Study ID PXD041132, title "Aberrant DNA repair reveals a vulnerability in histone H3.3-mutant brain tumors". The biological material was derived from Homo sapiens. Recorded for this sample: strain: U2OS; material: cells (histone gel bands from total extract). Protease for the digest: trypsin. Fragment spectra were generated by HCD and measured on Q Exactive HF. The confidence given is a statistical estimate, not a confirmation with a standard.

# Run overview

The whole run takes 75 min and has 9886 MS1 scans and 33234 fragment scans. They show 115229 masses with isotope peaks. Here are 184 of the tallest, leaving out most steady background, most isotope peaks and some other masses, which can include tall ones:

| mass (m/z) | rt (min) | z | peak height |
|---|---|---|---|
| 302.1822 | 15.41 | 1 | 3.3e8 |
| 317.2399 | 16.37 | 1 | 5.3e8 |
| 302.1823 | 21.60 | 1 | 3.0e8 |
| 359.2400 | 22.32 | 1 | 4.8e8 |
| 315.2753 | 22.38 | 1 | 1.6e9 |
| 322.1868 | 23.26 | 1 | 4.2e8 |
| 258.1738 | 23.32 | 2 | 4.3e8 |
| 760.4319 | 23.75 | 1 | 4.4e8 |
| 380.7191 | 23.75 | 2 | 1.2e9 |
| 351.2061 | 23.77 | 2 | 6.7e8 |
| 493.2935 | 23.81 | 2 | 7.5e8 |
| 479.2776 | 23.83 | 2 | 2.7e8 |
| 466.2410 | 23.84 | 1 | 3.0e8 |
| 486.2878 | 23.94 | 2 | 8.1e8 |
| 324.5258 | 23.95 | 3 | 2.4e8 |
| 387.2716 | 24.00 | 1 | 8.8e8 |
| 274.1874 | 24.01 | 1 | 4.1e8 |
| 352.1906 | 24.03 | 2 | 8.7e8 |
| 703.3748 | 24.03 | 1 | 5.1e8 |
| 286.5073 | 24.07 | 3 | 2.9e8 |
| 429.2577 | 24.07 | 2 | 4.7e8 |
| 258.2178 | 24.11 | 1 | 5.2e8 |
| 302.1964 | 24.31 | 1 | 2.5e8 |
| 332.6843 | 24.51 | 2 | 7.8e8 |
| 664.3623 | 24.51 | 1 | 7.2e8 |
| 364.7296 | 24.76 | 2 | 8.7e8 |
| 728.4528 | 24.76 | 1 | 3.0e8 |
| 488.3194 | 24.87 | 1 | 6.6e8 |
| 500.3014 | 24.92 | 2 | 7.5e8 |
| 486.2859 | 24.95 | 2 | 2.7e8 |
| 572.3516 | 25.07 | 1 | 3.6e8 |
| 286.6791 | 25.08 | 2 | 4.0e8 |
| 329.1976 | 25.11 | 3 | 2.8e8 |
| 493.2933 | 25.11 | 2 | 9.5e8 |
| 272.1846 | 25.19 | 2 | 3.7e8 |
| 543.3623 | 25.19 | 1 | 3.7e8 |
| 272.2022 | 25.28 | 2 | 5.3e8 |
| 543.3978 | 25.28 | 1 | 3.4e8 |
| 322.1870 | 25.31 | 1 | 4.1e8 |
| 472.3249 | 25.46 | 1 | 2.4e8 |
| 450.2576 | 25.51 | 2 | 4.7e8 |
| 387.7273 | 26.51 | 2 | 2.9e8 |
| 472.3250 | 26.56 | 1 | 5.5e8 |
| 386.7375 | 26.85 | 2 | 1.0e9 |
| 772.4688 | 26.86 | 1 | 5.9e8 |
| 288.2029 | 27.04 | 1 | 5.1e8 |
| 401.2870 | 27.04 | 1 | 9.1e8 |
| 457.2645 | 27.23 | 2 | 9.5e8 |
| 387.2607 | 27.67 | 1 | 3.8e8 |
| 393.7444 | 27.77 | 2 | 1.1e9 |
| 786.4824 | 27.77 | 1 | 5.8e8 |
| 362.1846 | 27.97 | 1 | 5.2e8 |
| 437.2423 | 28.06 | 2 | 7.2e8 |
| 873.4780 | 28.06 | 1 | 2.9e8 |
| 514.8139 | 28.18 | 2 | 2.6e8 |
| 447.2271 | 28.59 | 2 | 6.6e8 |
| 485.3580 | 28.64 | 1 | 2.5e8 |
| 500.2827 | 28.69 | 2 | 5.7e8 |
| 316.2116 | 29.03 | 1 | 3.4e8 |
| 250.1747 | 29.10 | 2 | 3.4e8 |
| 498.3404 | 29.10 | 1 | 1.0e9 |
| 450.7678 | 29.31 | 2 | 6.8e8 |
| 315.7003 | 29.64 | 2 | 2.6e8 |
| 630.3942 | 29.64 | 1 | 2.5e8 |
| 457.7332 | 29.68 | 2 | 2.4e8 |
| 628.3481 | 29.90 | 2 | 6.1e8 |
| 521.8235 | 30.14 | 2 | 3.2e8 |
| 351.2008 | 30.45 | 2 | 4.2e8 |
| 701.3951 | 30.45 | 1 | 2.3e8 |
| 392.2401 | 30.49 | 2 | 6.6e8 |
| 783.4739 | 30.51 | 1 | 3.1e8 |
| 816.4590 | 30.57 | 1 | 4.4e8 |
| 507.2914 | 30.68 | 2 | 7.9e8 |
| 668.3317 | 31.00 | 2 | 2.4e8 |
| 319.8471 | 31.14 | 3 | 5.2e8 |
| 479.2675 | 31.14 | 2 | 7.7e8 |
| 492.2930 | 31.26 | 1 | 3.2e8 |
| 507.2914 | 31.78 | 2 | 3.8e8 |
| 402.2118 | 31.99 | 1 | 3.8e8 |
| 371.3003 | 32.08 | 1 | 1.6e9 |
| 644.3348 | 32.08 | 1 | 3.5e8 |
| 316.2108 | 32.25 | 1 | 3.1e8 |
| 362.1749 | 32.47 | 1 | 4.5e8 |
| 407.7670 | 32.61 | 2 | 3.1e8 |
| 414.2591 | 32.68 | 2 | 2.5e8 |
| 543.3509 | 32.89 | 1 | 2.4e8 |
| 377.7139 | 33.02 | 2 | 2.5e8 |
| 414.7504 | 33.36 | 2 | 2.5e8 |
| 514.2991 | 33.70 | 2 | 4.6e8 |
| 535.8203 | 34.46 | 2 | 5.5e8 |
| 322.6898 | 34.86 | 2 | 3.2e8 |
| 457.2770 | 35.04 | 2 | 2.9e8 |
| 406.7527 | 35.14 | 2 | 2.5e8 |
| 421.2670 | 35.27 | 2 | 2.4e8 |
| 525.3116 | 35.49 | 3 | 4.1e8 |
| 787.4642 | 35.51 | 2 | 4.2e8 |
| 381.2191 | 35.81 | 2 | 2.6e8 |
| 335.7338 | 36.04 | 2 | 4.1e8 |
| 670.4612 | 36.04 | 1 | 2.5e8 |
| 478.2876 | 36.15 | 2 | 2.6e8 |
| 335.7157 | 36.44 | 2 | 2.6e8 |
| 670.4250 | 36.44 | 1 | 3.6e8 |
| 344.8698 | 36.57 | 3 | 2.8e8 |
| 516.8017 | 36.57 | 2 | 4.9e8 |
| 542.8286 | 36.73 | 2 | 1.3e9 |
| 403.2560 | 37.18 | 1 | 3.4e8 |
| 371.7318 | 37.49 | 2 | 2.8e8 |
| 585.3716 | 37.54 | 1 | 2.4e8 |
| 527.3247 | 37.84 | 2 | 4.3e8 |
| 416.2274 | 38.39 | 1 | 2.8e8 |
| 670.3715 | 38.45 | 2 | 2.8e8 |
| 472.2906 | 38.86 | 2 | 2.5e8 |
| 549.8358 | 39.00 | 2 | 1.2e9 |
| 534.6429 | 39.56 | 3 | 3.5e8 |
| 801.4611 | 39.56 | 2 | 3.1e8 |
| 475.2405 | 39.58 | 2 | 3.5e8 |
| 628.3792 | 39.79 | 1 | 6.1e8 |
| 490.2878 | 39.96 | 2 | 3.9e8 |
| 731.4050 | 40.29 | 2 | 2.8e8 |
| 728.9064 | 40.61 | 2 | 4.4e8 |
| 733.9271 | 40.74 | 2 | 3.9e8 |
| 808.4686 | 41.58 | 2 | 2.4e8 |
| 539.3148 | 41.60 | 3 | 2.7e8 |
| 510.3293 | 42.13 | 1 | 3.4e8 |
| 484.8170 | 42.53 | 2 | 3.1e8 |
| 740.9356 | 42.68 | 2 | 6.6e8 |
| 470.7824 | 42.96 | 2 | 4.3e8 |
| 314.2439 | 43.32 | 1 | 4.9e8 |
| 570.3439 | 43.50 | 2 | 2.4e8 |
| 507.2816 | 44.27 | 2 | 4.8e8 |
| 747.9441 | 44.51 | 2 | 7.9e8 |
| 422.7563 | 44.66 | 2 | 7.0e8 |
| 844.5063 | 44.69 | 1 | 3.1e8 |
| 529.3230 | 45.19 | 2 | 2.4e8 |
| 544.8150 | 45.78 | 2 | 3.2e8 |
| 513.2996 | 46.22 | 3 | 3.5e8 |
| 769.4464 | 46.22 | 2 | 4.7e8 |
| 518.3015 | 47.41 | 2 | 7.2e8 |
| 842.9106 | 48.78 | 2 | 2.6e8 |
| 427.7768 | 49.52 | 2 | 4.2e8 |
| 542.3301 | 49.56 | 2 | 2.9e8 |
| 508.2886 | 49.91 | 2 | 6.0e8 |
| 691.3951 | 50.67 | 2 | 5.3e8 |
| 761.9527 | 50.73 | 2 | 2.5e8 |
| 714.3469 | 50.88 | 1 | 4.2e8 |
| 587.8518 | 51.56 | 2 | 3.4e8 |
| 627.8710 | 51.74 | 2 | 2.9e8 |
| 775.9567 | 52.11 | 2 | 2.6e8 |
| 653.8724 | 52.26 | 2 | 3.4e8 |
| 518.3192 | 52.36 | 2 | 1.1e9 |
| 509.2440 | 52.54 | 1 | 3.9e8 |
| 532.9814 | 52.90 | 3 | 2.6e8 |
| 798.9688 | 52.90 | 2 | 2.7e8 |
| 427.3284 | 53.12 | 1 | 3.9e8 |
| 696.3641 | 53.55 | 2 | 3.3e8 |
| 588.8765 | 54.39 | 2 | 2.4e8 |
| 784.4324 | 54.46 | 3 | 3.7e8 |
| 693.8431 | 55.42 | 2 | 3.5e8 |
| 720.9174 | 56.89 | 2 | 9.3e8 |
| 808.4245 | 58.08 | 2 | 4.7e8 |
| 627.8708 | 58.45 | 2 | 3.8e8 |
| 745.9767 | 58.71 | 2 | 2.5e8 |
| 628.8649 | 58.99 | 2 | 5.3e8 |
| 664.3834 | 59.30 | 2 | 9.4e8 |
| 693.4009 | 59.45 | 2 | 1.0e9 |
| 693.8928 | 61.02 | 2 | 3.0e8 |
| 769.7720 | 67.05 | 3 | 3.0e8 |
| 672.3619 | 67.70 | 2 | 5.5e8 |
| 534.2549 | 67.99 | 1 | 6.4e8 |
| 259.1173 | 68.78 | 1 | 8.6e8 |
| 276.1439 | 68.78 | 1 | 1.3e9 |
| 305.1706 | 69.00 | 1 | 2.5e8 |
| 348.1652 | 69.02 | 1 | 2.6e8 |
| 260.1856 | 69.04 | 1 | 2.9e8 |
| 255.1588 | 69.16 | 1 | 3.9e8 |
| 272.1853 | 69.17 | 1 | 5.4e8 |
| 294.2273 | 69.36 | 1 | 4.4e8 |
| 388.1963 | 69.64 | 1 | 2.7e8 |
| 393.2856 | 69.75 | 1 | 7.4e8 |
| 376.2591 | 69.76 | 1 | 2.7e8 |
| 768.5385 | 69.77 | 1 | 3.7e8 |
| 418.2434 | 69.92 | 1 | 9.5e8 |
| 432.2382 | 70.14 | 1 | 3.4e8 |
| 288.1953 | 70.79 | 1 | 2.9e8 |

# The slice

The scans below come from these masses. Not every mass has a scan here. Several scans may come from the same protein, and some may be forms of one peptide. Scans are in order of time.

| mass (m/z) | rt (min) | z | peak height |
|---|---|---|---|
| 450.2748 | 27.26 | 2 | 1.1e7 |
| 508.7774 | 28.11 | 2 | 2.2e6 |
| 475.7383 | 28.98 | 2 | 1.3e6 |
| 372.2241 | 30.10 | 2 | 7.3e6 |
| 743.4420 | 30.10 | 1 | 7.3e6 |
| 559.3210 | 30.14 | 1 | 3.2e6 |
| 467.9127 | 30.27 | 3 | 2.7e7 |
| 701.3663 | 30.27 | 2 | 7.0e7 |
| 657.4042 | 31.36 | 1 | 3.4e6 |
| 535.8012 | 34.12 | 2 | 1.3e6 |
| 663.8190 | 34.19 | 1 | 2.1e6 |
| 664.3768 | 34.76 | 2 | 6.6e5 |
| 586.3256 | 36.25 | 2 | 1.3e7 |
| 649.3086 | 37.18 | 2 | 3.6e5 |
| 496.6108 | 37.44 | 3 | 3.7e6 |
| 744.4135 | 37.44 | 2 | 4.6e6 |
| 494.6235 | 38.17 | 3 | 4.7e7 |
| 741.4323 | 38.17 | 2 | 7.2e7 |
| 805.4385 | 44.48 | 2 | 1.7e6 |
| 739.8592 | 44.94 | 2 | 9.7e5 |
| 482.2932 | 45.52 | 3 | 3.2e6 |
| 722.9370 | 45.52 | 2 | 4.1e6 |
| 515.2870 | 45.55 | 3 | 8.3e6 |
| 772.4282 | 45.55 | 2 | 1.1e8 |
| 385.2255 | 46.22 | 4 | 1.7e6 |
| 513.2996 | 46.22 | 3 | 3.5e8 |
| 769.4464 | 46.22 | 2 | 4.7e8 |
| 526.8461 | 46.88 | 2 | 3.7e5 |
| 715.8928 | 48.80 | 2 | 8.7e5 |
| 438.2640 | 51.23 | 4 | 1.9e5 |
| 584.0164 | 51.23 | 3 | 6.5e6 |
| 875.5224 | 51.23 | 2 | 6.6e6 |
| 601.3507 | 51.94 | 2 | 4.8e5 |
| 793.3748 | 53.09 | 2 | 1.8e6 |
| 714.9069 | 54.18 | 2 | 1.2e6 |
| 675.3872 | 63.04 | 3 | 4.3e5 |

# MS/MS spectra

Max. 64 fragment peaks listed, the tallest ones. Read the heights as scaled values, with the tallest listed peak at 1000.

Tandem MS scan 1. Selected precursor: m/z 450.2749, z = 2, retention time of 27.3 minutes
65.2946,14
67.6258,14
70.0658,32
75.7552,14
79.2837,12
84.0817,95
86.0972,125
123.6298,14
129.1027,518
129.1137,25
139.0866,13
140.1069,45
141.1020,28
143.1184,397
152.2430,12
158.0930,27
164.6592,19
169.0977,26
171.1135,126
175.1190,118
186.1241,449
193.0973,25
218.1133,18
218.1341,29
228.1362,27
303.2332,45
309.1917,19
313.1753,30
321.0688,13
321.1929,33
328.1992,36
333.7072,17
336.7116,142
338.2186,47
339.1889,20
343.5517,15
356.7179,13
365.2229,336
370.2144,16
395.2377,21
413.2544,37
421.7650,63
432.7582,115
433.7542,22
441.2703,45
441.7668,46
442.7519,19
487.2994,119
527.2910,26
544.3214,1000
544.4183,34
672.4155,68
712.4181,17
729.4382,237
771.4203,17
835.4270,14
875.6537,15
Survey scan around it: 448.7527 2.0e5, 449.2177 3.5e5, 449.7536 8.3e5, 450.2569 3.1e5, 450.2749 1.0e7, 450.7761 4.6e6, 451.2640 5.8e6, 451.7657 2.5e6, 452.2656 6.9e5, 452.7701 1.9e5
Rank 1: GLGKGGAK[Propionyl]R [good, 90%]
Assignments:
84.0817: imm. K-NH3
86.0972: imm. L/I
129.1137: imm. R
143.1184: a2
158.0930: y1-NH3
171.1135: b2
175.1190: y1
186.1241: internal GK
228.1362: b3
328.1992: y6-NH3²⁺
336.7116: y6²⁺
338.2186: b4-H2O
365.2229: y7²⁺
395.2377: b5-H2O
413.2544: b5
421.7650: y8²⁺
441.2703: precursor-H2O²⁺
441.7668: precursor-NH3²⁺
487.2994: y4
527.2910: y5-NH3
544.3214: y5
672.4155: y6
712.4181: y7-NH3
729.4382: y7

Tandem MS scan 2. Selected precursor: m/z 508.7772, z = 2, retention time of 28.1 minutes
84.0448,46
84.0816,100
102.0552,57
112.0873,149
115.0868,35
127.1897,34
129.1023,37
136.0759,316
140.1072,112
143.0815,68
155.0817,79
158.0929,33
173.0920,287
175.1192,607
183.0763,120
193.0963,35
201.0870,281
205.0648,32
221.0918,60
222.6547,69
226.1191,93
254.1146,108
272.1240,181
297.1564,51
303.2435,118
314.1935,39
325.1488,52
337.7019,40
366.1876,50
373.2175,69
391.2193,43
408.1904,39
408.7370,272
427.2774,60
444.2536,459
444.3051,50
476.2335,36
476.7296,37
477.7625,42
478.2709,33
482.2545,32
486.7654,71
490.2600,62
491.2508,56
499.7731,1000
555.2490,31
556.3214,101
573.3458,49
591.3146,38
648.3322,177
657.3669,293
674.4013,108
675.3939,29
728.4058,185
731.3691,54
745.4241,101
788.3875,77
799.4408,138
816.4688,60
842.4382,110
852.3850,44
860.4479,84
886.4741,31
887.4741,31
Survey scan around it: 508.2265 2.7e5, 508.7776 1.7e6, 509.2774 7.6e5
Rank 1: EAAATEIRR [firm, 99%]
Assignments:
84.0448: imm. E-H2O
102.0552: a1
112.0873: imm. R-NH3
115.0868: internal AA-CO
143.0815: internal AA
158.0929: y1-NH3
173.0920: a2
175.1192: y1
183.0763: b2-H2O
201.0870: b2
254.1146: b3-H2O
272.1240: b3
314.1935: y2-NH3
325.1488: b4-H2O
337.7019: y5²⁺
373.2175: y6²⁺
408.7370: y7²⁺
427.2774: y3-NH3
444.2536: y8²⁺
444.3051: y3
499.7731: precursor-H2O²⁺
555.2490: b6-H2O
556.3214: y4-NH3
573.3458: y4
657.3669: y5-NH3
674.4013: y5
728.4058: y6-NH3
745.4241: y6
799.4408: y7-NH3
816.4688: y7
842.4382: b8

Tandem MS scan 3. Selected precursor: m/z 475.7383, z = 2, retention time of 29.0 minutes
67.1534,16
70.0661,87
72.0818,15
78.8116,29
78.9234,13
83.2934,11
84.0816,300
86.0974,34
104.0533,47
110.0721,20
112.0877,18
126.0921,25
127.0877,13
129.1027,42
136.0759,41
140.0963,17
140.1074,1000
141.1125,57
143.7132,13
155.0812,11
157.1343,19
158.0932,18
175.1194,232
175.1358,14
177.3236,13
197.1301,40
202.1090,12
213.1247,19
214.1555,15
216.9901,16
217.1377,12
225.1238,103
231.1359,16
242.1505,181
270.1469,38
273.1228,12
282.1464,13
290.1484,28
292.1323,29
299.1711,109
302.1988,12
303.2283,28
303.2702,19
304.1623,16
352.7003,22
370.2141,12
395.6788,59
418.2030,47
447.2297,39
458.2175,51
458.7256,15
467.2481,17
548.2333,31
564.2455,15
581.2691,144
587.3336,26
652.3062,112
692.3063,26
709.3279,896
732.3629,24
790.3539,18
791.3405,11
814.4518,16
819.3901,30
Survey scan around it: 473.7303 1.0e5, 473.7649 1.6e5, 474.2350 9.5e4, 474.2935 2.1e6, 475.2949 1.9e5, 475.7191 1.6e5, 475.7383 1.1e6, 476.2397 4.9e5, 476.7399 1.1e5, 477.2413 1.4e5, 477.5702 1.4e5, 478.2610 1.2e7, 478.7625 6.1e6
Rank 1: GK[Propionyl]GAYQDR [good, 90%]
Assignments:
112.0877: imm. R-NH3
136.0759: imm. Y
158.0932: y1-NH3
175.1194: y1
214.1555: a2
225.1238: b2-NH3
242.1505: b2
273.1228: y2-NH3
282.1464: b3-NH3
290.1484: y2
292.1323: internal YQ
299.1711: b3
370.2141: b4
418.2030: y3
447.2297: y7²⁺
564.2455: y4-NH3
581.2691: y4
652.3062: y5
692.3063: y6-NH3
709.3279: y6

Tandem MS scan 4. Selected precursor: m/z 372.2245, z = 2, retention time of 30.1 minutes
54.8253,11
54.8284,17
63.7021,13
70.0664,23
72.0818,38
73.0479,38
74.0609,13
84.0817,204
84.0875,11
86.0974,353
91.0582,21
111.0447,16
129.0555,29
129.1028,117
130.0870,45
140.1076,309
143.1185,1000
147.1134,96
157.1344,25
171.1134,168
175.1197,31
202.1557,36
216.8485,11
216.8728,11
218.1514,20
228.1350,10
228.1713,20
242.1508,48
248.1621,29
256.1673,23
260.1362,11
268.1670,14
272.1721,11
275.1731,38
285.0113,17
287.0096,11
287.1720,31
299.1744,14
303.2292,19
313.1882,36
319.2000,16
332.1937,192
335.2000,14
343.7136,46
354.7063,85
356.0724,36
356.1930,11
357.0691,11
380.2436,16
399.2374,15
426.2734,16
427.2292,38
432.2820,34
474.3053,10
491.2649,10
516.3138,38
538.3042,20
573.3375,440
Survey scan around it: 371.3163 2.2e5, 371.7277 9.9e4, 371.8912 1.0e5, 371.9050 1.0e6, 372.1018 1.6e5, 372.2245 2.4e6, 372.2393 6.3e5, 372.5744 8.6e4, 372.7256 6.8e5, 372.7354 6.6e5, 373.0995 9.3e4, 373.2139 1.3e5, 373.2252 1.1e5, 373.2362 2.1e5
Relative to scan 1, the neutral mass is about 156.10 Da lighter. Recurring here: scan 1's b2 and b3. Moved by the same mass, divided by the ion's charge: that scan's y6 to 516.3138 (y5 here), y7 to 573.3375 (y6 here), y7²⁺ to 287.1720 (y6²⁺ here), y8²⁺ to 343.7136 (y7²⁺ here).
Rank 1: GLGK[Propionyl]GGAK [good, 90%]
Assignments:
84.0817: imm. K-NH3
86.0974: imm. L/I
129.1028: y1-H2O
130.0870: y1-NH3
143.1185: a2
147.1134: y1
171.1134: b2
218.1514: y2
228.1350: b3
242.1508: internal GK[Propionyl]
275.1731: y3
287.1720: y6²⁺
299.1744: b7²⁺
332.1937: y4
335.2000: y7-NH3²⁺
343.7136: y7²⁺
356.1930: internal GK[Propionyl]GG
516.3138: y5
573.3375: y6

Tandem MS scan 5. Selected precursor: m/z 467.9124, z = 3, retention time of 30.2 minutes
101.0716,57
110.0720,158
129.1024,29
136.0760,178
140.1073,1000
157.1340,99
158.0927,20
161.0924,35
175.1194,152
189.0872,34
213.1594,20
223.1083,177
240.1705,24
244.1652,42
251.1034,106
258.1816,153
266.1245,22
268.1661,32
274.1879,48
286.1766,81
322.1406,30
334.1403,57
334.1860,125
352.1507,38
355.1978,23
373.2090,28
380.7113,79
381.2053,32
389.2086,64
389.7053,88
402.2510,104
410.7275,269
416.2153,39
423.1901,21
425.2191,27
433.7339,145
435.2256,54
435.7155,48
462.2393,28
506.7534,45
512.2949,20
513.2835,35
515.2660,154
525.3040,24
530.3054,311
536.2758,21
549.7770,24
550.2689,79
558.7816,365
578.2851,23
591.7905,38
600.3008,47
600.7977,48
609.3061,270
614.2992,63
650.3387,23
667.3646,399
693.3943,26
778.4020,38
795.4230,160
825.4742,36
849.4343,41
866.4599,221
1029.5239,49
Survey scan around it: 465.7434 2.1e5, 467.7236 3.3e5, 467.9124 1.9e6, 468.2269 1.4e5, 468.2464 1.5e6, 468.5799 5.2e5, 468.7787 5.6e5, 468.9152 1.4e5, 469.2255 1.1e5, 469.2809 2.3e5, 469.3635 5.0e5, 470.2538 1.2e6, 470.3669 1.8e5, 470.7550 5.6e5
Rank 1: K[Propionyl]TSYAQHQQVR [good, 85%]; or [Propionyl]-KTSYAQHQQVR [speculative, 5%]
Positional isomers that this scan does not fully resolve.
Assignments (best match):
101.0716: imm. Q
110.0720: imm. H
136.0760: imm. Y
157.1340: a1
158.0927: y1-NH3
161.0924: internal TS-CO
175.1194: y1
189.0872: internal TS
223.1083: internal SY-CO
251.1034: internal SY
258.1816: a2
266.1245: internal QH
268.1661: b2-H2O
274.1879: y2
286.1766: b2
322.1406: internal SYA
334.1403: internal TSY-H2O
334.1860: y5²⁺
352.1507: internal TSY
355.1978: b3-H2O
373.2090: b3
389.7053: y6-NH3²⁺
402.2510: y3
423.1901: internal TSYA
425.2191: y7-NH3²⁺
433.7339: y7²⁺
462.2393: precursor-NH3³⁺
506.7534: y8-NH3²⁺
512.2949: y4-H2O
513.2835: y4-NH3
515.2660: y8²⁺
530.3054: y4
536.2758: b4
549.7770: y9-H2O²⁺
550.2689: y9-NH3²⁺
558.7816: y9²⁺
600.3008: y10-H2O²⁺
600.7977: y10-NH3²⁺
609.3061: y10²⁺
650.3387: y5-NH3
667.3646: y5
778.4020: y6-NH3
795.4230: y6
849.4343: y7-NH3
866.4599: y7
1029.5239: y8

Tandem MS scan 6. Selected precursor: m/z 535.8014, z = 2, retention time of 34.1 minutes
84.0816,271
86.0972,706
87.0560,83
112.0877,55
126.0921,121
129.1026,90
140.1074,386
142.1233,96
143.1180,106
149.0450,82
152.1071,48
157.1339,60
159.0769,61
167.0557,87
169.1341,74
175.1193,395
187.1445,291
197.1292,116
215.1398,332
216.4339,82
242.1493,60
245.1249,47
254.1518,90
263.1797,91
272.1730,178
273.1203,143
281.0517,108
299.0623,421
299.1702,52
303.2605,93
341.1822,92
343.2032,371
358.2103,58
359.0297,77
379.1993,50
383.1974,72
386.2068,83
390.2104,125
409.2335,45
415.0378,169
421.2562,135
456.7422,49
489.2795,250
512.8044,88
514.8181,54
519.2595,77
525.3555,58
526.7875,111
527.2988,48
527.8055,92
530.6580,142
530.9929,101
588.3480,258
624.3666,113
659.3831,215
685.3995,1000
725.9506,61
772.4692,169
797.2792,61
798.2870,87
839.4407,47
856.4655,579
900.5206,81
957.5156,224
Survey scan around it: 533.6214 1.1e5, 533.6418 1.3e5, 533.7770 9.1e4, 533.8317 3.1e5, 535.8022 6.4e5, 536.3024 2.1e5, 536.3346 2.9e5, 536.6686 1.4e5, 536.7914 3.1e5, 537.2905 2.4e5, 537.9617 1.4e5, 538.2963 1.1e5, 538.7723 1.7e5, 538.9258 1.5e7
Rank 1: ITGNPVVTNR [firm, 99%]
Assignments:
86.0972: imm. L/I
87.0560: imm. N
112.0877: imm. R-NH3
159.0769: internal TG
175.1193: y1
187.1445: a2
197.1292: b2-H2O
215.1398: b2
254.1518: b3-H2O
273.1203: internal TGN
343.2032: y6²⁺
358.2103: a4
386.2068: b4
390.2104: y3
489.2795: y4
588.3480: y5
685.3995: y6
839.4407: y8-NH3
856.4655: y8
957.5156: y9

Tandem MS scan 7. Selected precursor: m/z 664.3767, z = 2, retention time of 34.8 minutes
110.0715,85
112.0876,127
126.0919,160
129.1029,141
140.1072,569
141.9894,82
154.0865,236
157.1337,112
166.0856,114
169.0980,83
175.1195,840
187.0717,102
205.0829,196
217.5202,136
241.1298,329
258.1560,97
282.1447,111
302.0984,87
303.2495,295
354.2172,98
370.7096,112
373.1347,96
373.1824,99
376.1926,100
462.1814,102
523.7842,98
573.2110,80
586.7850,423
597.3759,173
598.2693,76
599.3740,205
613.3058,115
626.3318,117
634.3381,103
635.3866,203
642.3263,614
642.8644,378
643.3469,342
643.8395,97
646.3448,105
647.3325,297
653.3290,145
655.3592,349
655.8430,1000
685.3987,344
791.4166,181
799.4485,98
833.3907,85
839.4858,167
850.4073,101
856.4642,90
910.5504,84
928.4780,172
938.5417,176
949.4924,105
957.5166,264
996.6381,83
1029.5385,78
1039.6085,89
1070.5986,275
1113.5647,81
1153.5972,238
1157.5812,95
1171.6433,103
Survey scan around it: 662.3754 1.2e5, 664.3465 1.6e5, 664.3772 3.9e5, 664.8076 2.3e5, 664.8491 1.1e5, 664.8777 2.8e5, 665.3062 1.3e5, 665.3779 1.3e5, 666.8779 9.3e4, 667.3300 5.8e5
Relative to scan 6, the neutral mass is about 257.15 Da heavier. Recurring here: that scan's y1, y6, y8 and y9. Shifted by that mass: scan 6's b4 to 643.3469 (b6 here).
Rank 1: TRITGNPVVTNR [firm, 99%]
Assignments:
112.0876: imm. R-NH3
175.1195: y1
241.1298: b2-NH3
258.1560: b2
354.2172: b3-NH3
370.7096: b7²⁺
373.1824: y3-NH3
626.3318: b6-NH3
643.3469: b6
655.3592: precursor-H2O²⁺
685.3987: y6
799.4485: y7
839.4858: b8
856.4642: y8
910.5504: a9
938.5417: b9
957.5166: y9
1039.6085: b10
1070.5986: y10

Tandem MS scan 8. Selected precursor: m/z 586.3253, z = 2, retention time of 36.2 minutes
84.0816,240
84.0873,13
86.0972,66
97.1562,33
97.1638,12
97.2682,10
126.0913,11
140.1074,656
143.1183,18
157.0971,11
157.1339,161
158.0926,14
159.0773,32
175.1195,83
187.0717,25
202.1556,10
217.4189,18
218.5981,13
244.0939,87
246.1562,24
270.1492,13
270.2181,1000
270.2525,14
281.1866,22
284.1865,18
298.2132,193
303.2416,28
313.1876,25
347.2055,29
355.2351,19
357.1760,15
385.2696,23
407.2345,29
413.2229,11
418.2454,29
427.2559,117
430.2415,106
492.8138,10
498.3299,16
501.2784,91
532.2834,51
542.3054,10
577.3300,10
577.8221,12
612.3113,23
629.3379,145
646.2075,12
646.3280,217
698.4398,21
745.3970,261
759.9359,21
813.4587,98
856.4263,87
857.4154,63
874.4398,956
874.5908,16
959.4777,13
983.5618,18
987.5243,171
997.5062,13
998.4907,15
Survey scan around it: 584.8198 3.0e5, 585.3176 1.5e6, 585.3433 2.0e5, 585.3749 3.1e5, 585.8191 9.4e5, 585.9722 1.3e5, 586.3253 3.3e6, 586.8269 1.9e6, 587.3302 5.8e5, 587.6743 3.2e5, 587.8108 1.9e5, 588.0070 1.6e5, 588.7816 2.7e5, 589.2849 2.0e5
Rank 1: K[Propionyl]IEVNNATAR [good, 90%]
Assignments:
86.0972: imm. L/I
157.1339: a1
158.0926: y1-NH3
175.1195: y1
246.1562: y2
270.2181: a2
281.1866: b2-NH3
298.2132: b2
347.2055: y3
418.2454: y4
427.2559: b3
532.2834: y5
646.3280: y6
745.3970: y7
856.4263: y8-H2O
857.4154: y8-NH3
874.4398: y8
987.5243: y9

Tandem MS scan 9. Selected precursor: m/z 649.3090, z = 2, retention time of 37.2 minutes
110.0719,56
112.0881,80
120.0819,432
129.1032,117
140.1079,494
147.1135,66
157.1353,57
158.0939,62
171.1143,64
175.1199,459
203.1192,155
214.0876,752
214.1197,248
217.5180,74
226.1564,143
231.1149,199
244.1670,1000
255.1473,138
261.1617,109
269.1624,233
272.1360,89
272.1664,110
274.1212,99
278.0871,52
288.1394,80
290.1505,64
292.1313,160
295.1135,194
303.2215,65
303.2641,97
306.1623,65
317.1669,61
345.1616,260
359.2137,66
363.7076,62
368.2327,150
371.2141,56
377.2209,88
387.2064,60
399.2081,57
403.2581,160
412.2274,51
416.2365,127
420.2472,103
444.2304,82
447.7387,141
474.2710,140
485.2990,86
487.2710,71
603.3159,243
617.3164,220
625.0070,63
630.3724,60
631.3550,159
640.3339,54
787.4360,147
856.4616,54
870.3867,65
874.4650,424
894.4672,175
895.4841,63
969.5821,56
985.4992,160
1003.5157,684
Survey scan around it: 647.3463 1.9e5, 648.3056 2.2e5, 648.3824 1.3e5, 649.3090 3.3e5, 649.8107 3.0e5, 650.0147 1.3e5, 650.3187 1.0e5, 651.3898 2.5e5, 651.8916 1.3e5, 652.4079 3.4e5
Rank 1: FM[Oxidation]ESK[Propionyl]EK[Propionyl]DR [good, 90%]
Assignments:
112.0881: imm. R-NH3
120.0819: imm. F
158.0939: y1-NH3
175.1199: y1
231.1149: b2-CH4SO
272.1360: y2-H2O
290.1505: y2
295.1135: b2
474.2710: y3
603.3159: y4
617.3164: precursor-CH4SO²⁺
787.4360: y5
856.4616: y6-H2O
874.4650: y6
985.4992: y7-H2O
1003.5157: y7

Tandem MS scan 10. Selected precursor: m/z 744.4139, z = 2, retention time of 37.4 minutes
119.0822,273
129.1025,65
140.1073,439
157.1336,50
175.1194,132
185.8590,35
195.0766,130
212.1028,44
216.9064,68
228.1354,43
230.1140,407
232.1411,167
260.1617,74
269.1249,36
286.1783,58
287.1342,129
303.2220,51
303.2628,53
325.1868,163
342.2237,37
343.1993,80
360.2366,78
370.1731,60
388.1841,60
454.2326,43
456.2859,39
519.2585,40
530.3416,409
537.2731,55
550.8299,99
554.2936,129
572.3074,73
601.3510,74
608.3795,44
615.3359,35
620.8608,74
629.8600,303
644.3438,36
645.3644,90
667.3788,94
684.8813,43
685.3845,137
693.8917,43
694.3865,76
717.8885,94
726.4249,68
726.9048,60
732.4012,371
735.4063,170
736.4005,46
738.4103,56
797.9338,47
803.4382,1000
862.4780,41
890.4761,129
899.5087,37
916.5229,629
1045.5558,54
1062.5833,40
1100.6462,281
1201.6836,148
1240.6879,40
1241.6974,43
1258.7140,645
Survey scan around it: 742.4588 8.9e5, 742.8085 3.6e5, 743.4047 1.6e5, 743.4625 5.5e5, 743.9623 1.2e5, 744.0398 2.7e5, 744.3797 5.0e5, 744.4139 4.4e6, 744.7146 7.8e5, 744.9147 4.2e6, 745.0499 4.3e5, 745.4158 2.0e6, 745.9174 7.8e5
Rank 1: TQGTK[Propionyl]IASDGLKGR [good, 90%]
Assignments:
175.1194: y1
212.1028: b2-H2O
230.1140: b2
232.1411: y2
269.1249: b3-H2O
286.1783: internal TK[Propionyl]
287.1342: b3
325.1868: internal GTK[Propionyl]-H2O
342.2237: y3-H2O
343.1993: internal GTK[Propionyl]
360.2366: y3
370.1731: b4-H2O
388.1841: b4
456.2859: internal GTK[Propionyl]I
530.3416: y5
550.8299: y10²⁺
554.2936: b5-H2O
572.3074: b5
601.3510: y11²⁺
620.8608: y12-H2O²⁺
629.8600: y12²⁺
645.3644: y6
667.3788: b6-H2O
684.8813: y13-H2O²⁺
685.3845: b6
693.8917: y13²⁺
732.4012: y7
735.4063: precursor-H2O²⁺
738.4103: b7-H2O
803.4382: y8
916.5229: y9
1100.6462: y10
1201.6836: y11
1241.6974: y12-NH3
1258.7140: y12

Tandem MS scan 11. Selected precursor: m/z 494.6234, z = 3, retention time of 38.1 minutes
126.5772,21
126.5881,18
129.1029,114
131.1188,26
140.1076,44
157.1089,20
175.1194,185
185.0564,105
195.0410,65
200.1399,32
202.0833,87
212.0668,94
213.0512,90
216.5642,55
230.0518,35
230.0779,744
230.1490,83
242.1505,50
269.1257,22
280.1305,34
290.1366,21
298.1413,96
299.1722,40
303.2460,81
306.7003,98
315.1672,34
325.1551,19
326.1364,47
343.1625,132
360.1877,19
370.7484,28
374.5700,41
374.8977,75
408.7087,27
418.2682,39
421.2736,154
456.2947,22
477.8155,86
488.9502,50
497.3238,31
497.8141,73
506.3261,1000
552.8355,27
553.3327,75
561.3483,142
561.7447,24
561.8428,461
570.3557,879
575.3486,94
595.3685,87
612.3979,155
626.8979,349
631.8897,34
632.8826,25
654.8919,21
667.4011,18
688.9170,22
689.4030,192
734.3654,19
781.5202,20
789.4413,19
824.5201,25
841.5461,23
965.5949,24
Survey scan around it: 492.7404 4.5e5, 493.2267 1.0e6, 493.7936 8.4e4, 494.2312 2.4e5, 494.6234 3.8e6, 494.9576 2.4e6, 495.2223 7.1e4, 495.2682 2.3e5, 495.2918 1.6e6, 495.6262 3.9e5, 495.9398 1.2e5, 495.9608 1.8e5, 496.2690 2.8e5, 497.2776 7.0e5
Rank 1: DNIQGITKPAIRR [firm, 99%]
Assignments:
157.1089: y1-H2O
175.1194: y1
202.0833: a2
212.0668: b2-H2O
213.0512: b2-NH3
230.0779: b2
230.1490: internal TK
242.1505: internal IQ
299.1722: internal IQG
306.7003: y5²⁺
315.1672: a3
325.1551: b3-H2O
326.1364: b3-NH3
343.1625: b3
370.7484: y6²⁺
418.2682: y11³⁺
421.2736: y7²⁺
477.8155: y8²⁺
488.9502: precursor-NH3³⁺
497.3238: y9-H2O²⁺
497.8141: y9-NH3²⁺
506.3261: y9²⁺
561.3483: y10-H2O²⁺
561.8428: y10-NH3²⁺
570.3557: y10²⁺
595.3685: y5-NH3
612.3979: y5
626.8979: y11²⁺
824.5201: y7-NH3
841.5461: y7

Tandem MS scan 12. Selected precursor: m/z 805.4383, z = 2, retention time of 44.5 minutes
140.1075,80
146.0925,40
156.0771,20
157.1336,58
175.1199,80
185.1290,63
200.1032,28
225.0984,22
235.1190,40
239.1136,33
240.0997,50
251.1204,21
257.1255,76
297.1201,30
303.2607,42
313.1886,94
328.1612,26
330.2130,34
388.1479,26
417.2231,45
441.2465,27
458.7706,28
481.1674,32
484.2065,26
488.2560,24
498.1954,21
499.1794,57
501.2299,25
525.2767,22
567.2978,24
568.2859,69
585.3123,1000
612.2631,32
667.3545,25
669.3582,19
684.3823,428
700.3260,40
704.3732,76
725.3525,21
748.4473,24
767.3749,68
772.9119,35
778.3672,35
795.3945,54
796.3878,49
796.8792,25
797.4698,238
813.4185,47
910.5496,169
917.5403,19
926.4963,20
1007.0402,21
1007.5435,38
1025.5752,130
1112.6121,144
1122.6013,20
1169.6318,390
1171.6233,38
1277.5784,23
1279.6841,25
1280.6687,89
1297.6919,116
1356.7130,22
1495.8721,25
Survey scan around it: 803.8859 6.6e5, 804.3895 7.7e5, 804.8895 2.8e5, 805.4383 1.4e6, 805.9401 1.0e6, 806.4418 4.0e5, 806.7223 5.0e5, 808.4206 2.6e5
Rank 1: LAQQGSDLIVPAGGQR [firm, 99%]
Assignments:
157.1336: a2
175.1199: y1
185.1290: b2
200.1032: internal AQ
257.1255: internal QQ
313.1886: b3
328.1612: internal AQQ
388.1479: internal QGSD
417.2231: y4
441.2465: b4
488.2560: y5
567.2978: b6-H2O
568.2859: y6-NH3
585.3123: y6
667.3545: y7-NH3
684.3823: y7
700.3260: b7
704.3732: y14-H2O²⁺
795.3945: b8-H2O
796.3878: b8-NH3
797.4698: y8
813.4185: b8
910.5496: y9
926.4963: b9
1025.5752: b10
1112.6121: y11
1169.6318: y12
1279.6841: y13-H2O
1280.6687: y13-NH3
1297.6919: y13

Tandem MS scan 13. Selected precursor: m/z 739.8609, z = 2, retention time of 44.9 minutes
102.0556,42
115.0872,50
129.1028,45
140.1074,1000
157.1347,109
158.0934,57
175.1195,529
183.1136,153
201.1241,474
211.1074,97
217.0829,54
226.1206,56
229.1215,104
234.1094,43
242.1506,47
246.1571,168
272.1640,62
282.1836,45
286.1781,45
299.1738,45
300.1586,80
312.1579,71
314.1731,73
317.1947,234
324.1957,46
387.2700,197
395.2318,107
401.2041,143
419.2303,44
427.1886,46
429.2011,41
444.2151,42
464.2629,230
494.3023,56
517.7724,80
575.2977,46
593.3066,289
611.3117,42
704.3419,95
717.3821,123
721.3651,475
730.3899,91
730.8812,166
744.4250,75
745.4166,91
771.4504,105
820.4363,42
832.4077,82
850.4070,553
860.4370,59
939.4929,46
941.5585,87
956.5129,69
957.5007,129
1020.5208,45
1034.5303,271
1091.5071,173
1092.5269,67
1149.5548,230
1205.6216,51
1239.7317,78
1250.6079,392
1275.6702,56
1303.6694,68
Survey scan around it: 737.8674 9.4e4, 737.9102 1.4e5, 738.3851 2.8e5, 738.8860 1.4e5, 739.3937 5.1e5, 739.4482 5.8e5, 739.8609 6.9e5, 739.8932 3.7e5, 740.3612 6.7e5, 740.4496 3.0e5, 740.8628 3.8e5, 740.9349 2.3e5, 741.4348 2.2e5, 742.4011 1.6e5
Rank 1: EVTDK[Propionyl]EQEFAAR [good, 90%]
Assignments:
102.0556: a1
158.0934: y1-NH3
175.1195: y1
201.1241: a2
211.1074: b2-H2O
217.0829: internal TD
229.1215: b2
246.1571: y2
272.1640: internal DK[Propionyl]-CO
286.1781: internal K[Propionyl]E-CO
300.1586: internal DK[Propionyl]
312.1579: b3-H2O
314.1731: internal K[Propionyl]E
317.1947: y3
401.2041: internal TDK[Propionyl]
427.1886: b4-H2O
429.2011: internal DK[Propionyl]E
464.2629: y4
517.7724: y8²⁺
575.2977: y5-H2O
593.3066: y5
611.3117: b5-H2O
704.3419: y6-NH3
721.3651: y6
850.4070: y7
1034.5303: y8
1149.5548: y9
1250.6079: y10

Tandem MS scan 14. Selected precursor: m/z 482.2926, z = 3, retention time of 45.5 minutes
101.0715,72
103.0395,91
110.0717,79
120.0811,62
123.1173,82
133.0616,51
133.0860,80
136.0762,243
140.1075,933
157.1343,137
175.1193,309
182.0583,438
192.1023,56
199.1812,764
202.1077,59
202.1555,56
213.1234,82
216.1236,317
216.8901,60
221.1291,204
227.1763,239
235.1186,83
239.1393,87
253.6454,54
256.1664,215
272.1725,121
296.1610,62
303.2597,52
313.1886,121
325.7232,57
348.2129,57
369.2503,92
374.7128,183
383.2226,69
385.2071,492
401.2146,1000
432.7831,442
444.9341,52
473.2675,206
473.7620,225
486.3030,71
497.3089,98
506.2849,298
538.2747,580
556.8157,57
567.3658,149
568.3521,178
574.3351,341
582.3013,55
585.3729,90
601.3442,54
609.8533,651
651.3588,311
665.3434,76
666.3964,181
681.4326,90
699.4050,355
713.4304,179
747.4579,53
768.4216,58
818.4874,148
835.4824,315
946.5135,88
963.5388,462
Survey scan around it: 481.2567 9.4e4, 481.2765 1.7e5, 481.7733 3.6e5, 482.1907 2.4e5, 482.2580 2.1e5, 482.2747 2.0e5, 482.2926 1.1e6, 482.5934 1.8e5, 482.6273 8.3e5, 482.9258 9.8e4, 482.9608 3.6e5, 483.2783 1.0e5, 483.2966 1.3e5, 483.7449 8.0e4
Rank 1: ILAK[Propionyl]QK[Propionyl]IHPER [good, 90%]
Assignments:
101.0715: imm. Q
110.0717: imm. H
175.1193: y1
199.1812: a2
227.1763: b2
235.1186: internal HP
256.1664: internal AK[Propionyl]
313.1886: internal K[Propionyl]Q
369.2503: internal LAK[Propionyl]
383.2226: y8³⁺
401.2146: y3
473.2675: y7-H2O²⁺
473.7620: y7-NH3²⁺
497.3089: internal K[Propionyl]QK[Propionyl]
538.2747: y4
574.3351: y8²⁺
601.3442: y9-NH3²⁺
609.8533: y9²⁺
651.3588: y5
666.3964: y10²⁺
835.4824: y6
946.5135: y7-NH3
963.5388: y7

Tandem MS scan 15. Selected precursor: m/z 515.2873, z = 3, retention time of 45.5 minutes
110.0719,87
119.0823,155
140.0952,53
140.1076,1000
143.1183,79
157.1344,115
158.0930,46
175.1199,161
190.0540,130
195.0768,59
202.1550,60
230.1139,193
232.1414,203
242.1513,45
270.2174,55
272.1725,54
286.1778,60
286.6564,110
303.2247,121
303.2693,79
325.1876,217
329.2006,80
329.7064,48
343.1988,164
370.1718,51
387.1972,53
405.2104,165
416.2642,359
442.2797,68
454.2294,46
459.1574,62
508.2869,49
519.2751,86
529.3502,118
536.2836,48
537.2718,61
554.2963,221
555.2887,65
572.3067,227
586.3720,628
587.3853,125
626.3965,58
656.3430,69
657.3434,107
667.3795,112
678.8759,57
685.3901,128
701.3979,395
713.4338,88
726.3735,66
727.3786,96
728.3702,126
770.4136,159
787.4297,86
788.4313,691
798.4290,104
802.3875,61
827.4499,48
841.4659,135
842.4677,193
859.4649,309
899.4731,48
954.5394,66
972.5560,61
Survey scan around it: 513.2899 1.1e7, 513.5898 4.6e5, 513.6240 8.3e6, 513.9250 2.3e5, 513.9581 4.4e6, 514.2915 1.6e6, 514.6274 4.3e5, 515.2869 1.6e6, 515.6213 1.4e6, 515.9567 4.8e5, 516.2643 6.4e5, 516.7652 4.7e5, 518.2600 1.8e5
Compared with scan 10, the neutral mass is about 56.03 Da heavier. Shared peaks include scan 10's b2, b5, b6, y1 and y2. Moved by the same mass: that scan's y3 to 416.2642, y5 to 586.3720, y6 to 701.3979, y7 to 788.4313, y8 to 859.4649.
Rank 1: TQGTK[Propionyl]IASDGLK[Propionyl]GR [good, 90%]
Assignments:
158.0930: y1-NH3
175.1199: y1
230.1139: b2
232.1414: y2
242.1513: internal K[Propionyl]G
286.1778: internal TK[Propionyl]
286.6564: b5²⁺
343.1988: b6²⁺
370.1718: b4-H2O
416.2642: y3
529.3502: y4
554.2963: b5-H2O
572.3067: b5
586.3720: y5
667.3795: b6-H2O
685.3901: b6
701.3979: y6
770.4136: y7-H2O
788.4313: y7
841.4659: y8-H2O
859.4649: y8
954.5394: y9-H2O
972.5560: y9

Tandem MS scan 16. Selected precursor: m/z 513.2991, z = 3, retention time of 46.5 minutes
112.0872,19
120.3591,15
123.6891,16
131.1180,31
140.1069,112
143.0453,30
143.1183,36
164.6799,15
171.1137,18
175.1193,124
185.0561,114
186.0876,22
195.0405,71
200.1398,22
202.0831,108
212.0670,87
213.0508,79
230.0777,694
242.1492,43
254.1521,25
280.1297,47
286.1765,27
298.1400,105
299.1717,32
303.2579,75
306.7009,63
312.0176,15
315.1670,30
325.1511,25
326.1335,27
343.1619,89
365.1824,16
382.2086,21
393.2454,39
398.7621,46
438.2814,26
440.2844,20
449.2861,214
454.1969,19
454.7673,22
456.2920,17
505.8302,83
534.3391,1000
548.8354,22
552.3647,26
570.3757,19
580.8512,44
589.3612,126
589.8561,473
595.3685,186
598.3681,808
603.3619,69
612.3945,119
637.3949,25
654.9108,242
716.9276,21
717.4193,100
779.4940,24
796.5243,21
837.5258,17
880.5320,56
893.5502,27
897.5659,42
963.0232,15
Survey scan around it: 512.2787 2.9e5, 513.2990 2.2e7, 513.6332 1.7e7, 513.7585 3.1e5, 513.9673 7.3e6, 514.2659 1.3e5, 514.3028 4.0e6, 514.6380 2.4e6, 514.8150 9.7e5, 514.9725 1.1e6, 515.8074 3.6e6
Against scan 11, this peptide measures about 56.03 Da heavier. The peaks in common include that scan's b2, b3, y1, y5 and y5²⁺. Shifted by that mass, divided by the ion's charge: scan 11's y6²⁺ to 398.7621, y7 to 897.5659, y7²⁺ to 449.2861, y8²⁺ to 505.8302, y9²⁺ to 534.3391.
Rank 1: DNIQGITK[Propionyl]PAIRR [good, 90%]
Assignments:
112.0872: imm. R-NH3
143.1183: internal GI-CO
171.1137: internal GI
175.1193: y1
186.0876: internal QG
202.0831: a2
212.0670: b2-H2O
213.0508: b2-NH3
230.0777: b2
242.1492: internal IQ
286.1765: internal TK[Propionyl]
299.1717: internal IQG
306.7009: y5²⁺
315.1670: a3
325.1511: b3-H2O
326.1335: b3-NH3
343.1619: b3
398.7621: y6²⁺
438.2814: internal PAIR
440.2844: y7-H2O²⁺
449.2861: y7²⁺
454.1969: b4-NH3
505.8302: y8²⁺
534.3391: y9²⁺
589.3612: y10-H2O²⁺
589.8561: y10-NH3²⁺
595.3685: y5-NH3
598.3681: y10²⁺
612.3945: y5
654.9108: y11²⁺
779.4940: y6-NH3
796.5243: y6
880.5320: y7-NH3
897.5659: y7

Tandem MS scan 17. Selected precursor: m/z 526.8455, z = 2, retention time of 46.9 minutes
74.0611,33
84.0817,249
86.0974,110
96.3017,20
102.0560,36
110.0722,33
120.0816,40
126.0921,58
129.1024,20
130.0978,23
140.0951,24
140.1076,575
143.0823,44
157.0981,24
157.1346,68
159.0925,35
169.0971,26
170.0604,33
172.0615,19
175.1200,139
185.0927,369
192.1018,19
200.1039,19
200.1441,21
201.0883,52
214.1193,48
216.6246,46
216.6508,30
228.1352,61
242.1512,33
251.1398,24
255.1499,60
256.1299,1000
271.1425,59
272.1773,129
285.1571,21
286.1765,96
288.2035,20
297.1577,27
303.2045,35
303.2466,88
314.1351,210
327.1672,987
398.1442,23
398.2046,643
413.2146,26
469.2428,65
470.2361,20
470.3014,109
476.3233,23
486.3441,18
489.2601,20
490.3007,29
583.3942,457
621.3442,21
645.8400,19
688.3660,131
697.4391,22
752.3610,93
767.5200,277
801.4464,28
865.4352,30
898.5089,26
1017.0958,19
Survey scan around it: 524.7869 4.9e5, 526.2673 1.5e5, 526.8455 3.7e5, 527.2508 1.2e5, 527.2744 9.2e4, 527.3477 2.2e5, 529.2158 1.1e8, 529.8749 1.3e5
Rank 1: TK[Propionyl]K[Propionyl]PVVIR [good, 90%]
Assignments:
74.0611: a1
86.0974: imm. L/I
175.1200: y1
286.1765: b2
288.2035: y2
470.3014: b3
476.3233: y7²⁺
486.3441: y4
583.3942: y5
767.5200: y6

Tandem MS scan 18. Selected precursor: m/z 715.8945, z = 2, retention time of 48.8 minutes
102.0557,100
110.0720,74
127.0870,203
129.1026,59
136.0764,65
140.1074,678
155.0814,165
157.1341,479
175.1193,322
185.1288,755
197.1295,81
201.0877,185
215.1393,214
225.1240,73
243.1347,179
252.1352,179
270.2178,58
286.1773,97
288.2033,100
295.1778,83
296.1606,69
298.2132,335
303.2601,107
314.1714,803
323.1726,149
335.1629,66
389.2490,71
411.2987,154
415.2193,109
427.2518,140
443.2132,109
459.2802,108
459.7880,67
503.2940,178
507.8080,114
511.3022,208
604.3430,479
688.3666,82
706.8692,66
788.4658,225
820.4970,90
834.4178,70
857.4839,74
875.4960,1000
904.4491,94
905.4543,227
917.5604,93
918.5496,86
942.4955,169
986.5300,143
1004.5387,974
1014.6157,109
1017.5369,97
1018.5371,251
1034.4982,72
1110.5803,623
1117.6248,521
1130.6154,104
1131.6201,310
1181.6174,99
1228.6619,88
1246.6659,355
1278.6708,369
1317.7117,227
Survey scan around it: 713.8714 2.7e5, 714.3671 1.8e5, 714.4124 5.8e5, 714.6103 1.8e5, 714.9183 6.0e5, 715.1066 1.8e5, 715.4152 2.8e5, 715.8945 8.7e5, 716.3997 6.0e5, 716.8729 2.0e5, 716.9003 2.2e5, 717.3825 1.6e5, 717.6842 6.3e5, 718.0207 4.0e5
Rank 1: IAELESK[Propionyl]TNTLR [good, 90%]
Assignments:
102.0557: imm. E
157.1341: a2
175.1193: y1
185.1288: b2
197.1295: internal TL-H2O
201.0877: internal AE
215.1393: internal TL
225.1240: internal EL-H2O
243.1347: internal EL
286.1773: a3
288.2033: y2
296.1606: b3-H2O
314.1714: b3
389.2490: y3
427.2518: b4
443.2132: internal AELE
503.2940: y4
604.3430: y5
788.4658: y6
857.4839: y7-H2O
875.4960: y7
986.5300: y8-H2O
1004.5387: y8
1117.6248: y9
1228.6619: y10-H2O
1246.6659: y10
1317.7117: y11

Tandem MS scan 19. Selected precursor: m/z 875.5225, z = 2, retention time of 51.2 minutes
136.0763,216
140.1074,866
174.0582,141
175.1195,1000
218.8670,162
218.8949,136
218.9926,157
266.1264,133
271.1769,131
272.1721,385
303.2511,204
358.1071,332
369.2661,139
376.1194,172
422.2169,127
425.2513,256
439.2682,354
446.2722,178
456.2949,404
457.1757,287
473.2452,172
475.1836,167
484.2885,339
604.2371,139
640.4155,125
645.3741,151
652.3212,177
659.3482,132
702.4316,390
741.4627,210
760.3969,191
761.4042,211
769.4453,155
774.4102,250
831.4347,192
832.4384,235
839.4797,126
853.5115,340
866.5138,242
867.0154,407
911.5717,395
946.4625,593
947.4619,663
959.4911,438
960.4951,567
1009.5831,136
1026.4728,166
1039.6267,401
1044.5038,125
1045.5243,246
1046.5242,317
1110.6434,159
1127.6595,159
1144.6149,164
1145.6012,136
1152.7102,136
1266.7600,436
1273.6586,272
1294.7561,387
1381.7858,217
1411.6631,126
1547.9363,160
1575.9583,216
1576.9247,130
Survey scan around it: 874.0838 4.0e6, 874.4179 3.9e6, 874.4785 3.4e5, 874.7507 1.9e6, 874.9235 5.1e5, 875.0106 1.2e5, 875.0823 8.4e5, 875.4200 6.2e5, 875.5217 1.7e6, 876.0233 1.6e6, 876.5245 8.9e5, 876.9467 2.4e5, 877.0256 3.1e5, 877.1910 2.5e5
Rank 1: VLRDNIQGITK[Propionyl]PAIR [good, 90%]
Assignments:
175.1195: y1
271.1769: y2-NH3
369.2661: b3
439.2682: y4-NH3
456.2949: y4
484.2885: b4
640.4155: y5
741.4627: y6
769.4453: y13²⁺
839.4797: b7
866.5138: precursor-H2O²⁺
867.0154: precursor-NH3²⁺
911.5717: y8
1009.5831: b9
1039.6267: y9
1110.6434: b10
1152.7102: y10
1266.7600: y11
1294.7561: b11
1381.7858: y12

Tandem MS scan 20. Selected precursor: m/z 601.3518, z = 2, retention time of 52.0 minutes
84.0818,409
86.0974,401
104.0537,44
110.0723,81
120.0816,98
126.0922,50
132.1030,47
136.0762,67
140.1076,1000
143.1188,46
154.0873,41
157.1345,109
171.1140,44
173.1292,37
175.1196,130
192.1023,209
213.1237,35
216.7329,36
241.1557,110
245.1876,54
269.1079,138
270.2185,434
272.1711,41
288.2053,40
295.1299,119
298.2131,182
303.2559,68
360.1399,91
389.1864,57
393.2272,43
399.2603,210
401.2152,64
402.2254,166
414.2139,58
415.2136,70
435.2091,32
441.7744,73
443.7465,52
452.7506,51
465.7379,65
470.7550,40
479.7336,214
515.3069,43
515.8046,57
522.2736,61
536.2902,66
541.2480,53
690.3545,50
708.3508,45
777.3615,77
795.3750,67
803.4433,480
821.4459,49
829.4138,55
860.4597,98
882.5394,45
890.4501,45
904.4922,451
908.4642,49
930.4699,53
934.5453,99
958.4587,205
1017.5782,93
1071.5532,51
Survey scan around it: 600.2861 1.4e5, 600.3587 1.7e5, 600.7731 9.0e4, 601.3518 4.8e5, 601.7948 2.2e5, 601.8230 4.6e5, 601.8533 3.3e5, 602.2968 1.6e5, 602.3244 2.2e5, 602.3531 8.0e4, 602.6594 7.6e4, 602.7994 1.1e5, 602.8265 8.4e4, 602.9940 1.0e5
Rank 1: K[Propionyl]LTPK[Propionyl]EAFR [good, 90%]
Assignments:
86.0974: imm. L/I
120.0816: imm. F
157.1345: a1
175.1196: y1
270.2185: a2
298.2131: b2
393.2272: y3
399.2603: b3
402.2254: y6²⁺
443.7465: y7-H2O²⁺
452.7506: y7²⁺
522.2736: y4
803.4433: y6
904.4922: y7
1017.5782: y8

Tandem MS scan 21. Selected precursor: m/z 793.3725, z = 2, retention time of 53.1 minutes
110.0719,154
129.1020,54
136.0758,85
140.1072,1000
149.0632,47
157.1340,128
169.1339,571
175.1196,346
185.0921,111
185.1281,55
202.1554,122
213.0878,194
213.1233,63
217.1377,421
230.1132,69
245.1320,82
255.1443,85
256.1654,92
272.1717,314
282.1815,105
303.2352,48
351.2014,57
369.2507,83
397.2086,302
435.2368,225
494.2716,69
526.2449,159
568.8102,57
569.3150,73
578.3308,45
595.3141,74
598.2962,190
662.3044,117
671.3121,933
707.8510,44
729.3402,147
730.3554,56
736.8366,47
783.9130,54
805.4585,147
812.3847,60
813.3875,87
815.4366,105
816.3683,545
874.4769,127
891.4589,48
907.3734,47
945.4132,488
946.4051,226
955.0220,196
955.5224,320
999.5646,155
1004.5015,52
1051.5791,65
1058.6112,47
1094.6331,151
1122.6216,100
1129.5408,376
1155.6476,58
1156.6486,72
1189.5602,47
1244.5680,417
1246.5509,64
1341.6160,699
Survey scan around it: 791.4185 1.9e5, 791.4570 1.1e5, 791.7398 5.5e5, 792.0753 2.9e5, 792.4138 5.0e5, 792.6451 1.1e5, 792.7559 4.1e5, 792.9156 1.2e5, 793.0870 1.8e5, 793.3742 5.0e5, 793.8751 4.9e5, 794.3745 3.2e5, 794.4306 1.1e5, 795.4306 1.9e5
Rank 1: LMPDK[Propionyl]ESMYYPR [good, 90%]
Assignments:
136.0758: imm. Y
175.1196: y1
185.0921: internal PD-CO
213.0878: internal PD
217.1377: a2
245.1320: b2
255.1443: y2-NH3
272.1717: y2
397.2086: internal PDK[Propionyl]
435.2368: y3
598.2962: y4
662.3044: y10-H2O²⁺
671.3121: y10²⁺
729.3402: y5
736.8366: y11²⁺
816.3683: y6
945.4132: y7
1129.5408: y8
1244.5680: y9
1341.6160: y10

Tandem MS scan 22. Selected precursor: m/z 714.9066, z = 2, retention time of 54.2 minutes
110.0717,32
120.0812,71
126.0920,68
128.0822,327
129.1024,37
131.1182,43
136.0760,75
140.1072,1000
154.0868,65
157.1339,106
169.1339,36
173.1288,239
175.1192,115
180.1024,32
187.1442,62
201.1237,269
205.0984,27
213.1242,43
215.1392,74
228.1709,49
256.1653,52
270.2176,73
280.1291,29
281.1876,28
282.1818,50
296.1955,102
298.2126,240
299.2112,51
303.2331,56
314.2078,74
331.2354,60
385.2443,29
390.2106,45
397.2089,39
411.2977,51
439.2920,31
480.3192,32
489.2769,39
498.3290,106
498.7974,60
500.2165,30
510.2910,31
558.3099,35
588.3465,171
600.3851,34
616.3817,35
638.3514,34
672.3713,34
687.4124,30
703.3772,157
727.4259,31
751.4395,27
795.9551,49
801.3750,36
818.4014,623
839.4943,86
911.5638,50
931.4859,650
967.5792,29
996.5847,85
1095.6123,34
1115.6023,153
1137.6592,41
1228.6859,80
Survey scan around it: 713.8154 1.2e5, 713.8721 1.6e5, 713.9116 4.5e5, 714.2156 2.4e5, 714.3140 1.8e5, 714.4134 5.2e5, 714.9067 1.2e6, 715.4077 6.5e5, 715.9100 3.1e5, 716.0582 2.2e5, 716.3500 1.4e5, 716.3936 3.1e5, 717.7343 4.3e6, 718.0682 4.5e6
Rank 1: SILK[Propionyl]IDDVVNTR [good, 90%]
Assignments:
173.1288: a2
175.1192: y1
201.1237: b2
270.2176: internal LK[Propionyl]-CO
296.1955: b3-H2O
298.2126: internal LK[Propionyl]
314.2078: b3
390.2106: y3
411.2977: internal ILK[Propionyl]
480.3192: b4-H2O
489.2769: y4
498.3290: b4
558.3099: y9²⁺
588.3465: y5
703.3772: y6
801.3750: y7-NH3
818.4014: y7
931.4859: y8
1115.6023: y9
1228.6859: y10

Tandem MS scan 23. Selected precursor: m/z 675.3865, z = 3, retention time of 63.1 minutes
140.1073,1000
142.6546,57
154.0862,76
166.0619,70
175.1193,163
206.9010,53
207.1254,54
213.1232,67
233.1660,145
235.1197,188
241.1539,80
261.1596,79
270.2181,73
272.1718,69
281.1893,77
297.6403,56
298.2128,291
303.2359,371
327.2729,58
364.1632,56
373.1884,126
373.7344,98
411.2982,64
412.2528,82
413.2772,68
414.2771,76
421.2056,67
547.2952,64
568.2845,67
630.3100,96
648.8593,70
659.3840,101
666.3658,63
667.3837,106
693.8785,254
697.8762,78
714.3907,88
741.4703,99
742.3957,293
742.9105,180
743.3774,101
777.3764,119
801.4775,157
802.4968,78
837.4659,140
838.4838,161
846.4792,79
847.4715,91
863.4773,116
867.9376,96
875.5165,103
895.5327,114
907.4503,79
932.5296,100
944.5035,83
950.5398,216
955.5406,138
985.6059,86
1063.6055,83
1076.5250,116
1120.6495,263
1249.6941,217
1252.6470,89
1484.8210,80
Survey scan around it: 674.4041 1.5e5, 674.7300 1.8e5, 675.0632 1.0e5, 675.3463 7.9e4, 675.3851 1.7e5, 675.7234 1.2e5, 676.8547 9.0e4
Rank 1: LK[Propionyl]LEPHEGLLLRFPYAA selected as M+1 [good, 90%]
Assignments:
270.2181: a2
281.1893: b2-NH3
298.2128: b2
364.1632: internal EPH
411.2982: b3
421.2056: y4
568.2845: y5
693.8785: y12²⁺
742.3957: y13²⁺
837.4659: y7
863.4773: y15²⁺
950.5398: y8
955.5406: y16²⁺
1120.6495: y10
1249.6941: y11

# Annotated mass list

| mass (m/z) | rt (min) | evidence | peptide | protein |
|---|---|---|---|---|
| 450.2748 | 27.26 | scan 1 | GLGKGGAK[Propionyl]R | H4C1 |
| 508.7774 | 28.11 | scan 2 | EAAATEIRR | CTBP2 |
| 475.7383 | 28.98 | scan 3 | GK[Propionyl]GAYQDR | CCT4 |
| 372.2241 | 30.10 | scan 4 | GLGK[Propionyl]GGAK | H4C1 (or a close relative) |
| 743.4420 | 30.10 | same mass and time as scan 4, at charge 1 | GLGK[Propionyl]GGAK | H4C1 (or a close relative) |
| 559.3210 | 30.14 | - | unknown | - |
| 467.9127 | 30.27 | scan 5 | K[Propionyl]TSYAQHQQVR (site uncertain) | RPS3A |
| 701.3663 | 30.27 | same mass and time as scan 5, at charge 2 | K[Propionyl]TSYAQHQQVR (site uncertain) | RPS3A |
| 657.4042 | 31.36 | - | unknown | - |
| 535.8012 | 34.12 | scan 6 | ITGNPVVTNR | MOV10 |
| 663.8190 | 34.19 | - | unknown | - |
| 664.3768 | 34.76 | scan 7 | TRITGNPVVTNR | MOV10 |
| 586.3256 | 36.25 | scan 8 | K[Propionyl]IEVNNATAR | RBFOX2 (or a close relative) |
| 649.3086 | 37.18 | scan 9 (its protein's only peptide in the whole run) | FM[Oxidation]ESK[Propionyl]EK[Propionyl]DR | FDFT1 (rests on one peptide) |
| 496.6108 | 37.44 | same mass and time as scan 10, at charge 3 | TQGTK[Propionyl]IASDGLKGR | RPS3A |
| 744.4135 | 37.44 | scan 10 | TQGTK[Propionyl]IASDGLKGR | RPS3A |
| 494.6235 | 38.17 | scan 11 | DNIQGITKPAIRR | H4C1 |
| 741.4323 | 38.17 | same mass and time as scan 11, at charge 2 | DNIQGITKPAIRR | H4C1 |
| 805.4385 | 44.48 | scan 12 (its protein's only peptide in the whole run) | LAQQGSDLIVPAGGQR | ARFIP1 (rests on one peptide) |
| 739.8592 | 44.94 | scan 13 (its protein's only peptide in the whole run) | EVTDK[Propionyl]EQEFAAR | EPB41L3 (rests on one peptide) |
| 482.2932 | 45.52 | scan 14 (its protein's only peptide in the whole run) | ILAK[Propionyl]QK[Propionyl]IHPER | SMYD2 (rests on one peptide) |
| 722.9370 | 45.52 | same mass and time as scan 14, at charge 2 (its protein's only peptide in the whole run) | ILAK[Propionyl]QK[Propionyl]IHPER | SMYD2 (rests on one peptide) |
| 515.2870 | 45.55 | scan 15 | TQGTK[Propionyl]IASDGLK[Propionyl]GR | RPS3A |
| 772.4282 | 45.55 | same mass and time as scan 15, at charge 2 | TQGTK[Propionyl]IASDGLK[Propionyl]GR | RPS3A |
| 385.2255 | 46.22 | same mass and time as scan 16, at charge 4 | DNIQGITK[Propionyl]PAIRR | H4C1 |
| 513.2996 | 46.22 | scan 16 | DNIQGITK[Propionyl]PAIRR | H4C1 |
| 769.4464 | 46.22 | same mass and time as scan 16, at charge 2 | DNIQGITK[Propionyl]PAIRR | H4C1 |
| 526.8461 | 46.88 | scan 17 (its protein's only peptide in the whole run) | TK[Propionyl]K[Propionyl]PVVIR | IARS2 (rests on one peptide) |
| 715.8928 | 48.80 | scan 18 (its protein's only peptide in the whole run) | IAELESK[Propionyl]TNTLR | CEP55 (rests on one peptide) |
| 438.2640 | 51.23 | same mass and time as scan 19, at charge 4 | VLRDNIQGITK[Propionyl]PAIR | H4C1 |
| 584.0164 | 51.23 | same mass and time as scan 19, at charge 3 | VLRDNIQGITK[Propionyl]PAIR | H4C1 |
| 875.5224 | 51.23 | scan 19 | VLRDNIQGITK[Propionyl]PAIR | H4C1 |
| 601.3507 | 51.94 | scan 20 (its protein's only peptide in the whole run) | K[Propionyl]LTPK[Propionyl]EAFR | SART1 (rests on one peptide) |
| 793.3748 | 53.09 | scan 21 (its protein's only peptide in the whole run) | LMPDK[Propionyl]ESMYYPR | GDAP1 (rests on one peptide) |
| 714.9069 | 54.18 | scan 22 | SILK[Propionyl]IDDVVNTR | CCT4 |
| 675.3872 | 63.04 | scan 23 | LK[Propionyl]LEPHEGLLLRFPYAA selected as M+1 | SLC3A2 |

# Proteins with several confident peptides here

- Scans 1, 4, 11, 16 and 19: 4 peptides of Histone H4 (H4C1, P62805). These scans cover residues 10-18 and 22-37 of its 103 residues. 1 of the peptides could also come from a close relative.
- Scans 3 and 22: 2 peptides of T-complex protein 1 subunit delta (CCT4, P50991). These scans cover residues 20-27 and 528-539 of its 539 residues.
- Scans 5, 10 and 15: 2 peptides of Small ribosomal subunit protein eS1 (RPS3A, P61247). These scans cover residues 52-65 and 152-162 of its 264 residues.
- Scans 6 and 7: 2 peptides of Helicase MOV-10 (MOV10, Q9HCE1). These scans cover residues 259-270 of its 1003 residues.